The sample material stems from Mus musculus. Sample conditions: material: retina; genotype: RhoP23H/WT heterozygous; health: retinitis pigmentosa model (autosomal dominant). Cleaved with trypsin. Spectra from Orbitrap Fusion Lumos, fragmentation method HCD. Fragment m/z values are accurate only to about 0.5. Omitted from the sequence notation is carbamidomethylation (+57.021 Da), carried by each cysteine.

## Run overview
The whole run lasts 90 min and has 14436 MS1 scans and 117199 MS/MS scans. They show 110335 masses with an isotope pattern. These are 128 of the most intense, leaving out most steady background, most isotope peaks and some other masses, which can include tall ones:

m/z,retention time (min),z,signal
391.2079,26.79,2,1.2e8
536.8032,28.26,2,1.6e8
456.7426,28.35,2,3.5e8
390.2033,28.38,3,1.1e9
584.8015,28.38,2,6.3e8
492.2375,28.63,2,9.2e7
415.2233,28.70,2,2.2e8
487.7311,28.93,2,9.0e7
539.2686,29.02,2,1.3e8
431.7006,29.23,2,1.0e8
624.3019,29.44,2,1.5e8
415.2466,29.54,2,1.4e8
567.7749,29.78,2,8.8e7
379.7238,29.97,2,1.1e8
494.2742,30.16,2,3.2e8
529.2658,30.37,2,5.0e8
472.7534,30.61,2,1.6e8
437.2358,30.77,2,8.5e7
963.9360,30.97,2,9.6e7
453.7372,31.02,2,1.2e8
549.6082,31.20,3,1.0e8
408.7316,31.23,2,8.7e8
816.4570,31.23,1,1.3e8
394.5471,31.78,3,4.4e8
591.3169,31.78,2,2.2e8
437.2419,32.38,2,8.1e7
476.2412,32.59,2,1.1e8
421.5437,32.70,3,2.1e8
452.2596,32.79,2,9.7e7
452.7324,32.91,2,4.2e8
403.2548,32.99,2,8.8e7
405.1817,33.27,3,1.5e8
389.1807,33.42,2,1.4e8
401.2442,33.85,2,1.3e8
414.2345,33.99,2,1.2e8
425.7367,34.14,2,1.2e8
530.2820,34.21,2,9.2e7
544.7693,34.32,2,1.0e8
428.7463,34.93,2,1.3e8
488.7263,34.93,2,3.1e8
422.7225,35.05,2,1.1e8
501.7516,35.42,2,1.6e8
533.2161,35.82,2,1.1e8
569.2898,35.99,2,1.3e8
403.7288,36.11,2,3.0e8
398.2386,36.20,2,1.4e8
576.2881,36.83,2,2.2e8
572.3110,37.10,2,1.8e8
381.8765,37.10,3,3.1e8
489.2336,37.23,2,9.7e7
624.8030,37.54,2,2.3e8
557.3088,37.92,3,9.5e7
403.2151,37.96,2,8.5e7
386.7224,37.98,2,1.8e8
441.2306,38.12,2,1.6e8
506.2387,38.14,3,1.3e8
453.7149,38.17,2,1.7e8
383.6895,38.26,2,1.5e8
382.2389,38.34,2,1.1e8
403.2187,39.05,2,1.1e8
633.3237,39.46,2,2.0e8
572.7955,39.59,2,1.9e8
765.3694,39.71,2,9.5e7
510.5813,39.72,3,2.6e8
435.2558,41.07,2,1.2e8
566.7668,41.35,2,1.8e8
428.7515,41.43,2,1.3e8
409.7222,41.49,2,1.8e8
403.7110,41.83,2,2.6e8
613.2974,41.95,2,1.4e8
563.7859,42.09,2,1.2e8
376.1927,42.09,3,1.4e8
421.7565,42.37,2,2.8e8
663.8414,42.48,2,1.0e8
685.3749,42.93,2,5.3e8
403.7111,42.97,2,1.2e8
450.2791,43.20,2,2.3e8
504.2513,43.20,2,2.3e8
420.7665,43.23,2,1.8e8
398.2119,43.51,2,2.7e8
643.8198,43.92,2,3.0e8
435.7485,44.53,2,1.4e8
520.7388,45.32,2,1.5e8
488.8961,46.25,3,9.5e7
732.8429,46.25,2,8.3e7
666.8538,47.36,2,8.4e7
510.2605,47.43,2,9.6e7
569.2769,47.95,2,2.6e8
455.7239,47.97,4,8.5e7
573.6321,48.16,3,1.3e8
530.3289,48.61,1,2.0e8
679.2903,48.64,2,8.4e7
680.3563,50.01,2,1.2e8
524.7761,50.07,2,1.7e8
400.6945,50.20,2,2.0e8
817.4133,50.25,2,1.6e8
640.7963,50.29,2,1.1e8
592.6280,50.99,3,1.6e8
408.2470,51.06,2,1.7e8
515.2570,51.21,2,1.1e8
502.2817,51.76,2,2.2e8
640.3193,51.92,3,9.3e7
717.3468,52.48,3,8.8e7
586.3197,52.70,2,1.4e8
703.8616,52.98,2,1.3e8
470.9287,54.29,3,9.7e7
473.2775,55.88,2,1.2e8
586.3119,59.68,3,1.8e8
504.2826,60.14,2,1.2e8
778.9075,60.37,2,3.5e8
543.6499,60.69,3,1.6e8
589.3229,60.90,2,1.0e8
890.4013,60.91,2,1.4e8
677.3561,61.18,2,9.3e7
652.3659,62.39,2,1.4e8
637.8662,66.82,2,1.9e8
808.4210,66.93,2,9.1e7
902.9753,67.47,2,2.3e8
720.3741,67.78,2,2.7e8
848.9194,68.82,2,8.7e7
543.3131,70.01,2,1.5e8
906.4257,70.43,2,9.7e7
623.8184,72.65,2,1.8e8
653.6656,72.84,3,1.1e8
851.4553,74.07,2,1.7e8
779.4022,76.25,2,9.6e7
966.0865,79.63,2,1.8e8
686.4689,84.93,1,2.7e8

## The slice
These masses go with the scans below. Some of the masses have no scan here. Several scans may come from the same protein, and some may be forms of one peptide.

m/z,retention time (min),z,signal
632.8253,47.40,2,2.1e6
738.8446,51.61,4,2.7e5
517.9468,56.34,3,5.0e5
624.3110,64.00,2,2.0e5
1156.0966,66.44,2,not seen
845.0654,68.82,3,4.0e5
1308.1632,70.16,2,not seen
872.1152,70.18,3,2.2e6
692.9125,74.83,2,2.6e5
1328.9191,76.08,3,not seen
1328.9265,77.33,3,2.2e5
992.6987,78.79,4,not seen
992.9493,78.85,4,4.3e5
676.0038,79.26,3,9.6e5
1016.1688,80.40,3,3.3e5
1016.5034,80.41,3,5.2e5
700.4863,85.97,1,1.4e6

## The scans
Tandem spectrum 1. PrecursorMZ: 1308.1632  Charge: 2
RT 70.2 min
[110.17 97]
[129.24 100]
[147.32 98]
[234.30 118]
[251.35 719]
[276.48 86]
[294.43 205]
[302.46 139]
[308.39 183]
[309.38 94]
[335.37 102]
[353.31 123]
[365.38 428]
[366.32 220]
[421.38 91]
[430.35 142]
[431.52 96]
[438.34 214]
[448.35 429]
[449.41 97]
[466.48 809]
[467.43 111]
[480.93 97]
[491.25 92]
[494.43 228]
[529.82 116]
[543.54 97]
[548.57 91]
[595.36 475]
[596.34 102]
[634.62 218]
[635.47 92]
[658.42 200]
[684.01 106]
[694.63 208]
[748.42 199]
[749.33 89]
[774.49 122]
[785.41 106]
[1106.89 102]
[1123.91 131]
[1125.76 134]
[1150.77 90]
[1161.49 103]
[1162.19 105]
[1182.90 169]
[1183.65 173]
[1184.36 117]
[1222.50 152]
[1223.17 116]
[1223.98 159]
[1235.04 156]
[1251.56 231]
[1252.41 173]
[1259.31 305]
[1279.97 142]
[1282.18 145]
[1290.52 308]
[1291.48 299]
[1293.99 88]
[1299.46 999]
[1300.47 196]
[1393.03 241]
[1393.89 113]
Identified fragments: y1+ +K (147.32); y2+ +F (294.43); y4+ +EA (494.43); y5+ +T (595.36); y6+ +V (694.63); y10+ (1150.77); y14+ (1393.03); y24++ (1182.90); y25++ +H (1251.56); b2+ +LH (251.35); b3+ +G (308.39); b5+ +GT (466.48); b7+ +PA (634.62); b8+ +N (748.42); b11+ +FLD (1123.91); b13+ +VG (1279.97); b24++ (1161.49); b25++ +F (1235.04); y1-H2O+ (129.24); y2-H2O+ (276.48); b5-H2O+ (448.35); b11-NH3+ (1106.89); a5+ (438.34); y3+ or b4+ (365.38); y22++ or b23++ (1125.76); Imm-H (110.17); b5-H2O+ M+1 (449.41); b5+ M+1 (467.43); y5+ M+1 (596.34); b7+ M+1 (635.47); b8+ M+1 (749.33)
Putative peptide: LHGGTPANFLDVGGGATVQQVTEAFK isolated at M+1
Reliability: 80%
From: Succinate--CoA ligase [ADP-forming] subunit beta, mitochondrial (Sucla2, Q9Z2I9), if the peptide is right

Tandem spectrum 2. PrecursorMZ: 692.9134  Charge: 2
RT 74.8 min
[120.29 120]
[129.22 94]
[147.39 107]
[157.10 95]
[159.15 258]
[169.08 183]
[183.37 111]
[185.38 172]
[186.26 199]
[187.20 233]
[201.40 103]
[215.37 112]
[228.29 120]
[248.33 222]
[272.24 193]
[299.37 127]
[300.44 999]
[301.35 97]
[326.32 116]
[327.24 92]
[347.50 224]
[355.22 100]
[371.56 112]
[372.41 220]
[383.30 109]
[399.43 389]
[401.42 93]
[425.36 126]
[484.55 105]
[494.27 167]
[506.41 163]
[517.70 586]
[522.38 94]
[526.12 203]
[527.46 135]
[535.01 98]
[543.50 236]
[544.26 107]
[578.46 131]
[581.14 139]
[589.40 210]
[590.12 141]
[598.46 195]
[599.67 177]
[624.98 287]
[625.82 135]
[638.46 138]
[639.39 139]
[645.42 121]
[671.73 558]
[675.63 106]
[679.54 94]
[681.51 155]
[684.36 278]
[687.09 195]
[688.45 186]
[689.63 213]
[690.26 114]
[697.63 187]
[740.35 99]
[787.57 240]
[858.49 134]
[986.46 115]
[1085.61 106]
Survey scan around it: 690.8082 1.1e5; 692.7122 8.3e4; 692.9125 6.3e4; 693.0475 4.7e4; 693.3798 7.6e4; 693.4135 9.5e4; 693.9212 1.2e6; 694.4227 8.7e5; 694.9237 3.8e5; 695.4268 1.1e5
Identified fragments: y1+ +K (147.39); y2+ +T (248.33); y3+ +V (347.50); y5+ +GL (517.70); y6+ +K(+43.01) (688.45); y7+ +V (787.57); y9++ +QA (494.27); y10++ +V (543.50); b2+ +DA (187.20); b3+ +I (300.44); b4+ +V (399.43); b5+ +Q (527.46); b6+ +A (598.46); b7+ +V (697.63); y1-H2O+ (129.22); b7-H2O+ (679.54); a2+ (159.15); a3+ (272.24); parent-H2O++ (684.36)
Putative peptide: DAIVQAVK(+43.01)GLVTK
Reliability: 90%
From: Transketolase (Tkt, P40142)

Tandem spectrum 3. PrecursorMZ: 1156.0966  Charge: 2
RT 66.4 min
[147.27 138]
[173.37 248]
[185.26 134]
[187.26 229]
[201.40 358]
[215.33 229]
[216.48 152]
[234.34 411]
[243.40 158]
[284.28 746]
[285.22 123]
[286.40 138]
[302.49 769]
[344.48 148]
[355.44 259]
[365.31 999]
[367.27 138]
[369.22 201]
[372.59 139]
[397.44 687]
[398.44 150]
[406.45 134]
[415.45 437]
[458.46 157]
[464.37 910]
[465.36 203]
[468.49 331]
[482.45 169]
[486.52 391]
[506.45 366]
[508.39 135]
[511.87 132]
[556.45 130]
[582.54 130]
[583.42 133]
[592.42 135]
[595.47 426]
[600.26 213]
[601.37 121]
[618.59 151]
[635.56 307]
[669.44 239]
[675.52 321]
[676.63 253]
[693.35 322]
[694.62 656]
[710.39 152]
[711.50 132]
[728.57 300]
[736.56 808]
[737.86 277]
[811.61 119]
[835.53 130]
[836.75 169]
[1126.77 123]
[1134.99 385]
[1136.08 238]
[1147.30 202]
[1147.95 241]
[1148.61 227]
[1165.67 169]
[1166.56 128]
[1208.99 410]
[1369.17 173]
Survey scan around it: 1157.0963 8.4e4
Identified fragments: y1+ +K (147.27); y2+ +S (234.34); y3+ +M (365.31); y4+ +V (464.37); y5+ +K(+43.01) (635.56); y6+ +T (736.56); y7+ +V (835.53); y10+ +PLY (1208.99); b2+ +SI (201.40); b3+ +T (302.49); b4+ +I (415.45); b5+ +A (486.52); b7+ +NQ (728.57); y5-NH3+ (618.59); b3-H2O+ (284.28); b4-H2O+ (397.44); b5-H2O+ (468.49); b6-H2O+ (582.54); b6-NH3+ (583.42); b8-H2O+ (811.61); a2+ (173.37); a5+ (458.46); parent-H2O++ (1147.30); b4-H2O+ M+1 (398.44); y4+ M+1 (465.36)
Putative peptide: SITIANQTNCPLYVTK(+43.01)VMSK
Reliability: 85%
From: Dihydropyrimidinase-related protein 2 (Dpysl2, O08553)

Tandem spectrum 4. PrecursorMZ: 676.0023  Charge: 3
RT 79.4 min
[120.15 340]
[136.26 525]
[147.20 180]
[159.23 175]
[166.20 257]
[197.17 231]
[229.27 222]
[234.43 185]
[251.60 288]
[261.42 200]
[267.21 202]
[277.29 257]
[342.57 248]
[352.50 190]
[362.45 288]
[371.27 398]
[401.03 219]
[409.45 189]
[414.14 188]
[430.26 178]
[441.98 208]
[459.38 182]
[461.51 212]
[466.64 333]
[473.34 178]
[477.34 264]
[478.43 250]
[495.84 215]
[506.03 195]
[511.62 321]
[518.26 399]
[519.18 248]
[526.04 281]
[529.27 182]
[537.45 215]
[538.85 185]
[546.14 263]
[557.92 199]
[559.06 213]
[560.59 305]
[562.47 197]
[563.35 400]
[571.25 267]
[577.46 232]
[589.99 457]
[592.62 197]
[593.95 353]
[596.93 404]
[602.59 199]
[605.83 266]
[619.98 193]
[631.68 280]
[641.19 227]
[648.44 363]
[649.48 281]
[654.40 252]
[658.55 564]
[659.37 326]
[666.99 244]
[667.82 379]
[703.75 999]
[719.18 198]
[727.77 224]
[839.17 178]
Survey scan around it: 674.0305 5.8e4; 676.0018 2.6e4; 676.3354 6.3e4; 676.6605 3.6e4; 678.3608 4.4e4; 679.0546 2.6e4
Identified fragments: y1+ +K (147.20); y2+ +S (234.43); y3+ +Q (362.45); y4+ +V (461.51); b9++ (537.45); b10++ +I (593.95); Imm-Y (136.26)
Putative peptide: NM(+15.99)AEQIIQEIYSQVQSK isolated at M+1
Reliability: 75%
Other candidates: NM(+15.99)AEQIIQ(+0.98)EIYSQVQSK (10%)
From: Transketolase (Tkt, P40142)

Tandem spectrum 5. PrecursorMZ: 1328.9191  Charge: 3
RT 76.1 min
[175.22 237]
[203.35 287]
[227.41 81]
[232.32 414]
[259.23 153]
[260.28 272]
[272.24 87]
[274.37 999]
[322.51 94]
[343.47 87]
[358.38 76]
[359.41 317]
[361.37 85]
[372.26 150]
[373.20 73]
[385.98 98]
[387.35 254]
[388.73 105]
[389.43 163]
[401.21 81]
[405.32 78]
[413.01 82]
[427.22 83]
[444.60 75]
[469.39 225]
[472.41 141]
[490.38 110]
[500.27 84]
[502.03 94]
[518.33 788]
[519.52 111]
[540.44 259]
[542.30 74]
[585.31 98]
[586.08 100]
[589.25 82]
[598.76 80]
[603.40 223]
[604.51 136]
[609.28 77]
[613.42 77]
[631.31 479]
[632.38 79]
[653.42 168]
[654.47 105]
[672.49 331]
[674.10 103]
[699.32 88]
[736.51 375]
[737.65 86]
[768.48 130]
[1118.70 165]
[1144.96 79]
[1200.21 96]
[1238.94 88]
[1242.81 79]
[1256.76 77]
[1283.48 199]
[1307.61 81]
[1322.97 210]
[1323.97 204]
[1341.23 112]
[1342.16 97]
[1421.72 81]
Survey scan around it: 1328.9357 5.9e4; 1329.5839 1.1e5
Identified fragments: y1+ +R (175.22); y3+ +M(+15.99)F (469.39); y4+ +A (540.44); y5+ +L (653.42); y6+ +D (768.48); y22++ (1200.21); b2+ +MA (203.35); b3+ +A (274.37); b4+ +I (387.35); b6+ +SE (603.40); b22++ (1144.96); b6-H2O+ (585.31); b7-H2O+ (672.49)
Putative peptide: MAAISESNIN(+0.98)LCGSHCGVSIGEDGPSQMALEDLAM(+15.99)FR
Reliability: 25%
Other candidates: MAAISESN(+0.98)INLCGSHCGVSIGEDGPSQMALEDLAM(+15.99)FR (20%); MAAISESNINLCGSHCGVSIGEDGPSQ(+0.98)MALEDLAM(+15.99)FR (20%); MAAISESNINLCGSHCGVSIGEDGPSQMALEDLAM(+15.99)FR isolated at M+1 (15%)
From: Transketolase (Tkt, P40142), if the peptide is right

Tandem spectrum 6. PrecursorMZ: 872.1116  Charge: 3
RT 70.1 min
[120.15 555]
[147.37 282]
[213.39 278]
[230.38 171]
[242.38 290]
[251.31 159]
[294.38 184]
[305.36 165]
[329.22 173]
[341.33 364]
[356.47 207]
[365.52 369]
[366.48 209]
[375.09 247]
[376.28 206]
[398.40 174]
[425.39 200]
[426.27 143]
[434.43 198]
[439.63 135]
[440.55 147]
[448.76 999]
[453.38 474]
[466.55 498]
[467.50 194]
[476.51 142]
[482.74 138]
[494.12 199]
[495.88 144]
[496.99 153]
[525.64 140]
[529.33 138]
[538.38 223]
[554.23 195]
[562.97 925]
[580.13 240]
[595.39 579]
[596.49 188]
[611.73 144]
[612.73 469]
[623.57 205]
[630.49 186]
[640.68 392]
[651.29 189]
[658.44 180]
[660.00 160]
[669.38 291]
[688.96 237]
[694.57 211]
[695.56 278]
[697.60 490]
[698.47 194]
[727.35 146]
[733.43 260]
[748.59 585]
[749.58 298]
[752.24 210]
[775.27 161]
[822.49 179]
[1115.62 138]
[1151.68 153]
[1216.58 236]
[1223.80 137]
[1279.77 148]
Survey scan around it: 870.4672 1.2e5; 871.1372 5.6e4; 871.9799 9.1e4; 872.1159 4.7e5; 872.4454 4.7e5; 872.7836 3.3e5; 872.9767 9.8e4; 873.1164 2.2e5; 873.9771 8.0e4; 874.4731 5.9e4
Identified fragments: y1+ +K (147.37); y2+ +F (294.38); y3+ +A (365.52); y5+ +TE (595.39); y6+ +V (694.57); y7+ +Q (822.49); y9++ +VQ (525.64); b2+ +LH (251.31); b5+ +GGT (466.55); b8+ +PAN (748.59); b8++ (375.09); b13+ (1279.77); b13++ (640.68); Imm-F (120.15); b5+ M+1 (467.50); y5+ M+1 (596.49); b8+ M+1 (749.58)
Putative peptide: LHGGTPANFLDVGGGATVQQVTEAFK
Reliability: 99%
From: Succinate--CoA ligase [ADP-forming] subunit beta, mitochondrial (Sucla2, Q9Z2I9)

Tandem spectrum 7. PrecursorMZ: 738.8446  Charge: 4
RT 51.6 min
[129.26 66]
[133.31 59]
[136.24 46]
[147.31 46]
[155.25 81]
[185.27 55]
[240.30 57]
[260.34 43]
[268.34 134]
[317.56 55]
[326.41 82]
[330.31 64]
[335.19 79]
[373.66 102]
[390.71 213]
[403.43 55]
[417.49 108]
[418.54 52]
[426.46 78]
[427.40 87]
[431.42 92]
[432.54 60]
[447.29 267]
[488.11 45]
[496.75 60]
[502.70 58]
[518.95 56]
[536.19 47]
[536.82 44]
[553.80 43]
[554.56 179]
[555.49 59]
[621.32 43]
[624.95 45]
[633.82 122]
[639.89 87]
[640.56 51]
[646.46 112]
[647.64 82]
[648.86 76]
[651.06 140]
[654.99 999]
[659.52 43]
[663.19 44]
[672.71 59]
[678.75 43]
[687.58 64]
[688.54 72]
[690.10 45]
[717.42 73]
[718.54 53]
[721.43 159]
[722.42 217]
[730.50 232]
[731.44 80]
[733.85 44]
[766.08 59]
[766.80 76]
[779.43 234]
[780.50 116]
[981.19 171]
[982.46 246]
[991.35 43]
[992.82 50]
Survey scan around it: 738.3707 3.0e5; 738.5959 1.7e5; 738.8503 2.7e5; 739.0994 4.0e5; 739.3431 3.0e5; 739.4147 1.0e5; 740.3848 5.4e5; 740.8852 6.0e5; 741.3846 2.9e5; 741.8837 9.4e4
Identified fragments: no ion series assigned
Putative peptide: no peptide assigned

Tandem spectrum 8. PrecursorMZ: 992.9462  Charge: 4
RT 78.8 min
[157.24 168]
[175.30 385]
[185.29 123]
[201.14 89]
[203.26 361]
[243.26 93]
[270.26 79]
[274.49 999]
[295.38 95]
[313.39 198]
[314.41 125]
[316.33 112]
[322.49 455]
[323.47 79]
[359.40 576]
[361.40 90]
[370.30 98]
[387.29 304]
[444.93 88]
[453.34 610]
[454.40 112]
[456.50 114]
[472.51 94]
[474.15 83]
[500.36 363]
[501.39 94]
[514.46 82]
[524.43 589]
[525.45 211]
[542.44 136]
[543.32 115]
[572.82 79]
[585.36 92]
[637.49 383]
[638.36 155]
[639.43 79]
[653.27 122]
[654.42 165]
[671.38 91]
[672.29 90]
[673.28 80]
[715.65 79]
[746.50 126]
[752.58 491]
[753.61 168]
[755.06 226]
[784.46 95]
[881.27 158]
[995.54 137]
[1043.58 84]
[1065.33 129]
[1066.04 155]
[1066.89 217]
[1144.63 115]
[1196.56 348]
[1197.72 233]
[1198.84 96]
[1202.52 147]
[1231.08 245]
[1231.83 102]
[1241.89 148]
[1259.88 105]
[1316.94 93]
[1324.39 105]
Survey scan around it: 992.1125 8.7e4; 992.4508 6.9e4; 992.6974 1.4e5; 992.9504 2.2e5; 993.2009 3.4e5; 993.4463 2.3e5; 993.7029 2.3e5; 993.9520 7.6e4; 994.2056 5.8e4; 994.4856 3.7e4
Identified fragments: y1+ +R (175.30); y2+ +F (322.49); y3+ +M (453.34); y4+ +A (524.43); y5+ +L (637.49); y6+ +D (752.58); y10+ (1196.56); y13++ +PSQ (755.06); b2+ +MA (203.26); b3+ +A (274.49); b4+ +I (387.29); b19++ (995.54); b23++ (1202.52); b24++ +G (1231.08); y1-H2O+ (157.24); b2-H2O+ (185.29); b6-H2O+ (585.36); a4+ (359.40); y3+ M+1 (454.40); y4+ M+1 (525.45); y5+ M+1 (638.36); y6+ M+1 (753.61); y10+ M+1 (1197.72)
Putative peptide: MAAISESNIN(+0.98)LCGSHCGVSIGEDGPSQMALEDLAMFR
Reliability: 20%
Other candidates: MAAISESN(+0.98)INLCGSHCGVSIGEDGPSQMALEDLAMFR (15%)
From: Transketolase (Tkt, P40142), if the peptide is right

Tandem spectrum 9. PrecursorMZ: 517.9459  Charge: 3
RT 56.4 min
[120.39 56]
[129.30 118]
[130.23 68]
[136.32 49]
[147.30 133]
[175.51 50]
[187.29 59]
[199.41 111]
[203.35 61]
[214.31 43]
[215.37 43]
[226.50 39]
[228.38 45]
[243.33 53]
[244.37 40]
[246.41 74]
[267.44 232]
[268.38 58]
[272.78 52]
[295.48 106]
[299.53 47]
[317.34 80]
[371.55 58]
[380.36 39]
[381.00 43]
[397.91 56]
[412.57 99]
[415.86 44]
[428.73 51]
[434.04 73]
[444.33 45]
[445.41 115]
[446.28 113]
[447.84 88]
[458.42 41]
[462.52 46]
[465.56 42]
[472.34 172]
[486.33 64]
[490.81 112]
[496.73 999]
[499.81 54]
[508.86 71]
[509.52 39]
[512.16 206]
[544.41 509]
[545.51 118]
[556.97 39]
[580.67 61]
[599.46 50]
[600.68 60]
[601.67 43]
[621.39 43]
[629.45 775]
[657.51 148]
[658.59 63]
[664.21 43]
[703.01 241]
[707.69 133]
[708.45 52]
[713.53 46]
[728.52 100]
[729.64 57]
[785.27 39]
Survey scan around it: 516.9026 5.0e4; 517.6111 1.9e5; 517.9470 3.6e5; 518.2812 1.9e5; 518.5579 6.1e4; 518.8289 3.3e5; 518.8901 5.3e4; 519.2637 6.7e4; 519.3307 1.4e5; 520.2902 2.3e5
Identified fragments: y1+ +K (147.30); y2+ +V (246.41); y3+ +A (317.34); y4+ +Q (445.41); y5+ +V (544.41); y6+ +I (657.51); y7+ +A (728.52); b7++ (412.57); b8++ +A (447.84); y1-H2O+ (129.30); y5+ M+1 (545.51); y6+ M+1 (658.59); y7+ M+1 (729.64)
Putative peptide: M(+15.99)FGIDKDAIVQAVK isolated at M+1
Reliability: 80%
From: Transketolase (Tkt, P40142), if the peptide is right

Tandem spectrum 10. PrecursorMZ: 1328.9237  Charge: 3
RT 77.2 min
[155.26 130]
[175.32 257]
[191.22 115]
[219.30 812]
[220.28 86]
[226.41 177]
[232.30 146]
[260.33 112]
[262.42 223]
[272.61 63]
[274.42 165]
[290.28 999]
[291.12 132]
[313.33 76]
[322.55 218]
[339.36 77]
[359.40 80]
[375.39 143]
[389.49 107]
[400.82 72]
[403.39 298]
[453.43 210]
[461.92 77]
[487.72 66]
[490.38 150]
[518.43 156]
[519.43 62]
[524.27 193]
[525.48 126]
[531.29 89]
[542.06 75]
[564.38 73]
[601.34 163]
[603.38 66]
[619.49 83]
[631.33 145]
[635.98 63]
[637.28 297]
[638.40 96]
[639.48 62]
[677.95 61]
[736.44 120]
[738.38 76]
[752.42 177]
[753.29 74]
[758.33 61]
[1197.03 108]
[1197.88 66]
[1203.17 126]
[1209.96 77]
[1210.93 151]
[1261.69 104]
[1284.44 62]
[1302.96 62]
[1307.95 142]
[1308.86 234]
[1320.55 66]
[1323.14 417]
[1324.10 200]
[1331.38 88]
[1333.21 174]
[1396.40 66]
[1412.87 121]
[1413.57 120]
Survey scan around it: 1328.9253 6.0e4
Identified fragments: y1+ +R (175.32); y3+ +MF (453.43); y6+ +DLA (752.42); y26++ (1412.87); b2+ +M(+15.99)A (219.30); b3+ +A (290.28); b4+ +I (403.39); b5+ +S (490.38); b6-H2O+ (601.34); a2+ (191.22); a4+ (375.39); b6+ or y5-H2O+ (619.49); y6+ M+1 (753.29)
Putative peptide: M(+15.99)AAISESNINLCGSHCGVSIGEDGPSQMALEDLAMFR isolated at M+1
Reliability: 35%
Other candidates: M(+15.99)AAISESNINLCGSHCGVSIGEDGPSQ(+0.98)MALEDLAMFR (30%)
From: Transketolase (Tkt, P40142), if the peptide is right

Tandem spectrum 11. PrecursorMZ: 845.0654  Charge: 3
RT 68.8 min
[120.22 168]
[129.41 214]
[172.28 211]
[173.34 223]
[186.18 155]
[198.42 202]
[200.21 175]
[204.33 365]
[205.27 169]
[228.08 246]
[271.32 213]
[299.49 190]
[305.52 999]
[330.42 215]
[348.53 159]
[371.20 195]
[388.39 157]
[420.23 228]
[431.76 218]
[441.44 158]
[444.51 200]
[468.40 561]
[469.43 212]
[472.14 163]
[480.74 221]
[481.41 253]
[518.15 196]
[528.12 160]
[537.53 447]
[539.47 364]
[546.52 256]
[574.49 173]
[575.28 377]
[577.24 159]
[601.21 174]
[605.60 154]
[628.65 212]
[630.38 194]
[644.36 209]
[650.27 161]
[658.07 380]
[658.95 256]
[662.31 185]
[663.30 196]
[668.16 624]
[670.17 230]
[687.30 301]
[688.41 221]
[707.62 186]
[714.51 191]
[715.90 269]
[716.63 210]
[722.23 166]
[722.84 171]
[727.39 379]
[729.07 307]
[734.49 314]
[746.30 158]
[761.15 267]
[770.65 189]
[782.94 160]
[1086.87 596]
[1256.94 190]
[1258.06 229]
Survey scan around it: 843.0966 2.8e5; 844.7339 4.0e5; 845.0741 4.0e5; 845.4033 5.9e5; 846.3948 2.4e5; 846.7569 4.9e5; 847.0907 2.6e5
Identified fragments: y2+ +GK (204.33); y3+ +T (305.52); y4+ +Y (468.40); y5+ +A (539.47); y7+ +GM (727.39); y8++ +C (444.51); y11+ +GAA (1086.87); y13+ +GL (1256.94); b2+ +QA (200.21); b6+ (662.31); a2+ (172.28); b5-NH3+ or b11++ (546.52); Imm-F (120.22); y4+ M+1 (469.43)
Putative peptide: QAFTDVATGSLGQGLGAACGMAYTGK isolated at M+1
Reliability: 75%
Other candidates: QAFTDVATGSLGQ(+0.98)GLGAACGMAYTGK (5%)
From: Transketolase (Tkt, P40142)

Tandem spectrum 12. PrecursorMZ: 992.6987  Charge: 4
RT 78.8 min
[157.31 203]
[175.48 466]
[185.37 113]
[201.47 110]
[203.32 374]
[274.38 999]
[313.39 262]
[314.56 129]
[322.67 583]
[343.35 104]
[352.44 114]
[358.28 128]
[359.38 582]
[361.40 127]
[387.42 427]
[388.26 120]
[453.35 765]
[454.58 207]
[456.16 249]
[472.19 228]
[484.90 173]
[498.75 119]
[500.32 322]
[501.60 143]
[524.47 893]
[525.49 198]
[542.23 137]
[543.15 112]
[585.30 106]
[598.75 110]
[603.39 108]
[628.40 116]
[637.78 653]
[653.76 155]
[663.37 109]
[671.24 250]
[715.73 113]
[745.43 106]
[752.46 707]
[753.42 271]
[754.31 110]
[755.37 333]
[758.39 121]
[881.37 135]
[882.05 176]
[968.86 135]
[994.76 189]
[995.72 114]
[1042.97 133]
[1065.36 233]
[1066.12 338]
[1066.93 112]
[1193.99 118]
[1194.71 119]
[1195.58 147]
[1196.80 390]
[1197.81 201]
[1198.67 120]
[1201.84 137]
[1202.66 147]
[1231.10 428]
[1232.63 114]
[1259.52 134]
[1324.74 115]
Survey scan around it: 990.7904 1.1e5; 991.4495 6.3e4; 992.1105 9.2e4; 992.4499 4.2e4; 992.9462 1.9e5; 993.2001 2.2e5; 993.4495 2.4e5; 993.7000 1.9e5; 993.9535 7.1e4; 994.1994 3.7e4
Identified fragments: y1+ +R (175.48); y2+ +F (322.67); y3+ +M (453.35); y4+ +A (524.47); y5+ +L (637.78); y6+ +D (752.46); y7+ +E (881.37); y8+ +L (994.76); y10+ +MA (1196.80); y11+ +Q (1324.74); y34+++ (1232.63); b2+ +MA (203.32); b3+ +A (274.38); b4+ +I (387.42); b6+ +SE (603.39); y1-H2O+ (157.31); b2-H2O+ (185.37); b4+ M+1 (388.26); y4+ M+1 (525.49); y6+ M+1 (753.42); y8+ M+1 (995.72); y10+ M+1 (1197.81)
Putative peptide: MAAISESNINLCGSHCGVSIGEDGPSQMALEDLAMFR
Reliability: 90%
From: Transketolase (Tkt, P40142)

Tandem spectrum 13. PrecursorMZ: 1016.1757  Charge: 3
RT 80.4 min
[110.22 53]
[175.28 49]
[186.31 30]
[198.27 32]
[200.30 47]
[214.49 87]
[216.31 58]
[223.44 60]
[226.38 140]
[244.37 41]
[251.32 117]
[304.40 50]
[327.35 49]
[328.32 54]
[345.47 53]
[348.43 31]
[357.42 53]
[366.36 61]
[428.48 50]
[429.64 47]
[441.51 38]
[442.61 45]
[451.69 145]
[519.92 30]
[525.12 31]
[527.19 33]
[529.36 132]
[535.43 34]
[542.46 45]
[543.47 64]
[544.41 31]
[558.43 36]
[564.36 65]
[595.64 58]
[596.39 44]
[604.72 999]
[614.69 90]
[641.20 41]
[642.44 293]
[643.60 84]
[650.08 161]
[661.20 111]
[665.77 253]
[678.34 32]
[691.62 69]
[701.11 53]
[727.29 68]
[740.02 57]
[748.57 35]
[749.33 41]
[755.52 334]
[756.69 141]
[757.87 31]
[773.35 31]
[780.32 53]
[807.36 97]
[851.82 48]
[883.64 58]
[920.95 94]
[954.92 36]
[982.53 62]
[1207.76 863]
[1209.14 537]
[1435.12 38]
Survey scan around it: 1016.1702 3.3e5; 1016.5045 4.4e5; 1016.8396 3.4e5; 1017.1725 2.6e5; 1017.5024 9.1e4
Identified fragments: y1+ +R (175.28); y2+ +E (304.40); y3++ +F (226.38); y4+ +L (564.36); y8+ (982.53); y10+ +PQ (1207.76); y10++ (604.72); y11++ +I (661.20); b2+ +HL (251.32); b3+ +D (366.36); b4+ +Y (529.36); b5+ +L (642.44); b6+ +I (755.52); b7+ +Q (883.64); b11++ (650.08); b14++ +TNV (807.36); b16++ +NI (920.95); b13-H2O++ (748.57); b5+ M+1 (643.60); b6+ M+1 (756.69)
Putative peptide: HLDYLIQATNETNVNIPQMADTLFER
Reliability: 99%
From: Clathrin coat assembly protein AP180 (Snap91, Q61548)

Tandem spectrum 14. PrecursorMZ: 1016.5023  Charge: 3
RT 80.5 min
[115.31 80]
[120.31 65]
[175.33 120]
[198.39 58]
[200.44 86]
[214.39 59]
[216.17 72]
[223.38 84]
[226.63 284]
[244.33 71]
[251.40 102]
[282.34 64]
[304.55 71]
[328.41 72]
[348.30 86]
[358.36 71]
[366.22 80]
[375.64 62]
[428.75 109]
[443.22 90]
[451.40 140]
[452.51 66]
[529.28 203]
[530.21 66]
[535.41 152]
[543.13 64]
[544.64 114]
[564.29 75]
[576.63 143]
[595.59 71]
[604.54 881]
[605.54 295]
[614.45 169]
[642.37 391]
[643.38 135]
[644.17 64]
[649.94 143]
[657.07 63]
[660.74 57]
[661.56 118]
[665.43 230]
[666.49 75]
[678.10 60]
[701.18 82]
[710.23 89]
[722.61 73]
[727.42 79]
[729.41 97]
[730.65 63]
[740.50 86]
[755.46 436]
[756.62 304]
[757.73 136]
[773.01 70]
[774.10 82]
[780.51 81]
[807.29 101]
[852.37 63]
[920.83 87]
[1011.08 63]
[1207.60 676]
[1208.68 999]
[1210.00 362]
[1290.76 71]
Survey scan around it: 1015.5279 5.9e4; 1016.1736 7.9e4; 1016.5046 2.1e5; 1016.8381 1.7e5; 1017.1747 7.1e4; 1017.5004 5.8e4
Identified fragments: y3+ +FER (451.40); y4+ +L (564.29); y5+ +T (665.43); y6+ +D (780.51); y10+ (1207.60); y10++ (604.54); b3+ +HLD (366.22); b4+ +Y (529.28); b5+ +L (642.37); b6+ +I (755.46); b11++ (649.94); b14++ +TNV (807.29); b16++ +NI (920.83); b3-H2O+ (348.30); a6+ (727.42); b4+ M+1 (530.21); b5+ M+1 (643.38); y5+ M+1 (666.49)
Putative peptide: HLDYLIQATNETNVNIPQMADTLFER isolated at M+1
Reliability: 50%
Other candidates: HLDYLIQATNETN(+0.98)VNIPQMADTLFER (20%); HLDYLIQATN(+0.98)ETNVNIPQMADTLFER (10%); HLDYLIQ(+0.98)ATNETNVNIPQMADTLFER (5%)
From: Clathrin coat assembly protein AP180 (Snap91, Q61548)

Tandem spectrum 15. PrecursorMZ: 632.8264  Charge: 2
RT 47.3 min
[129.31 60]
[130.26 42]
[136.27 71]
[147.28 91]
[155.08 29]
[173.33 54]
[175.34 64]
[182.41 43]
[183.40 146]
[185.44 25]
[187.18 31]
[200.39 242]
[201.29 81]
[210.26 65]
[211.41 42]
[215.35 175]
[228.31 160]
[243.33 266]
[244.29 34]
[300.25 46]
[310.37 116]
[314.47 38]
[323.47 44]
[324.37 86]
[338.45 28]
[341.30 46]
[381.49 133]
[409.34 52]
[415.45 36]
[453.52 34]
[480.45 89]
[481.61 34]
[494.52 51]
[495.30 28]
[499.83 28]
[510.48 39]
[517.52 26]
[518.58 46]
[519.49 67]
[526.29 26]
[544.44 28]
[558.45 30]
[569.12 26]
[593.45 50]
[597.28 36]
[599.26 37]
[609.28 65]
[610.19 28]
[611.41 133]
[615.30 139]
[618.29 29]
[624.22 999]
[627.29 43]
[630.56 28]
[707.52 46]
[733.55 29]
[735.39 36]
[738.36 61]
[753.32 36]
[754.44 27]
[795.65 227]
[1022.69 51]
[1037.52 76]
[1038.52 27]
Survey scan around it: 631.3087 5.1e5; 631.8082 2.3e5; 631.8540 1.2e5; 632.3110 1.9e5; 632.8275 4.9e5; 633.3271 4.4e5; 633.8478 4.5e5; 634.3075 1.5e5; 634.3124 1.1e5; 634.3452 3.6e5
Identified fragments: y1+ +K (147.28); y2+ +Y (310.37); y3+ +A (381.49); y4+ +I (494.52); y7+ +GED (795.65); y9+ +LE (1037.52); b2+ +QV (228.31); b3+ +L (341.30); y1-H2O+ (129.31); b2-H2O+ (210.26); b3-H2O+ (323.47); b3-NH3+ (324.37); b4-NH3+ (453.52); a2+ (200.39); parent-H2O++ (624.22); Imm-Y (136.27); y9+ M+1 (1038.52)
Putative peptide: QVLEGEDIAYK
Reliability: 99%
From: Lamin-B2 (Lmnb2, P21619)

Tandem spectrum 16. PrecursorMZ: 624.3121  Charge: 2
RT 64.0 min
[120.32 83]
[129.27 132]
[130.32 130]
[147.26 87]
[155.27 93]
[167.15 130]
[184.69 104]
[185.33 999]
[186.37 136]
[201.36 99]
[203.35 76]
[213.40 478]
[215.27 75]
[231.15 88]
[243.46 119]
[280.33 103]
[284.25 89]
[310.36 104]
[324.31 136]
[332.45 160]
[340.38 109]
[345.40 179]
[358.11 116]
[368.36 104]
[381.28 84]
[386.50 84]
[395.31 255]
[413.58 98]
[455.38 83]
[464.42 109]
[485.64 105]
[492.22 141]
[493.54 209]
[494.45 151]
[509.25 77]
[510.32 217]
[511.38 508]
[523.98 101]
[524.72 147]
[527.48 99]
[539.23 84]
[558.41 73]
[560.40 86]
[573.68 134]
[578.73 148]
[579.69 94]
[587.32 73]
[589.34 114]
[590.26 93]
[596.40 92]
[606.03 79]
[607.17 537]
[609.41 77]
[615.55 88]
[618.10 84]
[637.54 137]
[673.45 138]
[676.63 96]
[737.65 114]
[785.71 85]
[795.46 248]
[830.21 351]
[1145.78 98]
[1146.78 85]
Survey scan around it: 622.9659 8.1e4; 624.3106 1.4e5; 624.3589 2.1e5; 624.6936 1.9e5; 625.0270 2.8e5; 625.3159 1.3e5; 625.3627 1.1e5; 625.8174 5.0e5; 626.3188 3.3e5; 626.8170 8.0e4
Compared with scan 15, the neutral mass is about 17.03 Da lighter. Shared peaks include scan 15's y1+, y2+, y3+ and y7+. Moved by the same mass: scan 15's b3+ to 324.31.
Identified fragments: y1+ +K (147.26); y2+ +Y (310.36); y3+ +A (381.28); y5+ +DI (609.41); y7+ +GE (795.46); b3+ +(-17.03)-QVL (324.31); b5+ +EG (510.32); y1-H2O+ (129.27); b5-H2O+ (492.22); parent-H2O++ (615.55)
Putative peptide: (-17.03)-QVLEGEDIAYK
Reliability: 90%
From: Lamin-B2 (Lmnb2, P21619)

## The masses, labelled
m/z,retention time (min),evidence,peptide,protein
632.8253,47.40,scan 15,QVLEGEDIAYK,Lmnb2
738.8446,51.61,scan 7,unknown,-
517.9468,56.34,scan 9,M(+15.99)FGIDKDAIVQAVK isolated at M+1 (uncertain),"Tkt, if the peptide is right"
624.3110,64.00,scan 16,(-17.03)-QVLEGEDIAYK,Lmnb2
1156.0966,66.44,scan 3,SITIANQTNCPLYVTK(+43.01)VMSK,Dpysl2
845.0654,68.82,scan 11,QAFTDVATGSLGQGLGAACGMAYTGK isolated at M+1 (modification uncertain),Tkt
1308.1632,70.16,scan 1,LHGGTPANFLDVGGGATVQQVTEAFK isolated at M+1 (uncertain),"Sucla2, if the peptide is right"
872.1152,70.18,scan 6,LHGGTPANFLDVGGGATVQQVTEAFK,Sucla2
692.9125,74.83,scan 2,DAIVQAVK(+43.01)GLVTK,Tkt
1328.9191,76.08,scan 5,MAAISESNIN(+0.98)LCGSHCGVSIGEDGPSQMALEDLAM(+15.99)FR (only a guess),"Tkt, if the peptide is right"
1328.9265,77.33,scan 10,M(+15.99)AAISESNINLCGSHCGVSIGEDGPSQMALEDLAMFR isolated at M+1 (only a guess),"Tkt, if the peptide is right"
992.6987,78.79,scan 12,MAAISESNINLCGSHCGVSIGEDGPSQMALEDLAMFR,Tkt
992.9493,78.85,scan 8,MAAISESNIN(+0.98)LCGSHCGVSIGEDGPSQMALEDLAMFR (only a guess),"Tkt, if the peptide is right"
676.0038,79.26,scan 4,NM(+15.99)AEQIIQEIYSQVQSK isolated at M+1 (modification uncertain),Tkt
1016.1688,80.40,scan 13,HLDYLIQATNETNVNIPQMADTLFER,Snap91
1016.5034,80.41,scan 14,HLDYLIQATNETNVNIPQMADTLFER isolated at M+1 (modification uncertain),Snap91
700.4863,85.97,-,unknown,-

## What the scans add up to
- Scans 2, 4, 11 and 12: 4 peptides of Transketolase (Tkt, P40142). These scans cover residues 115-140, 265-281, 402-438 and 610-622 of its 623 residues. Scans 5, 8, 9 and 10 may belong here too.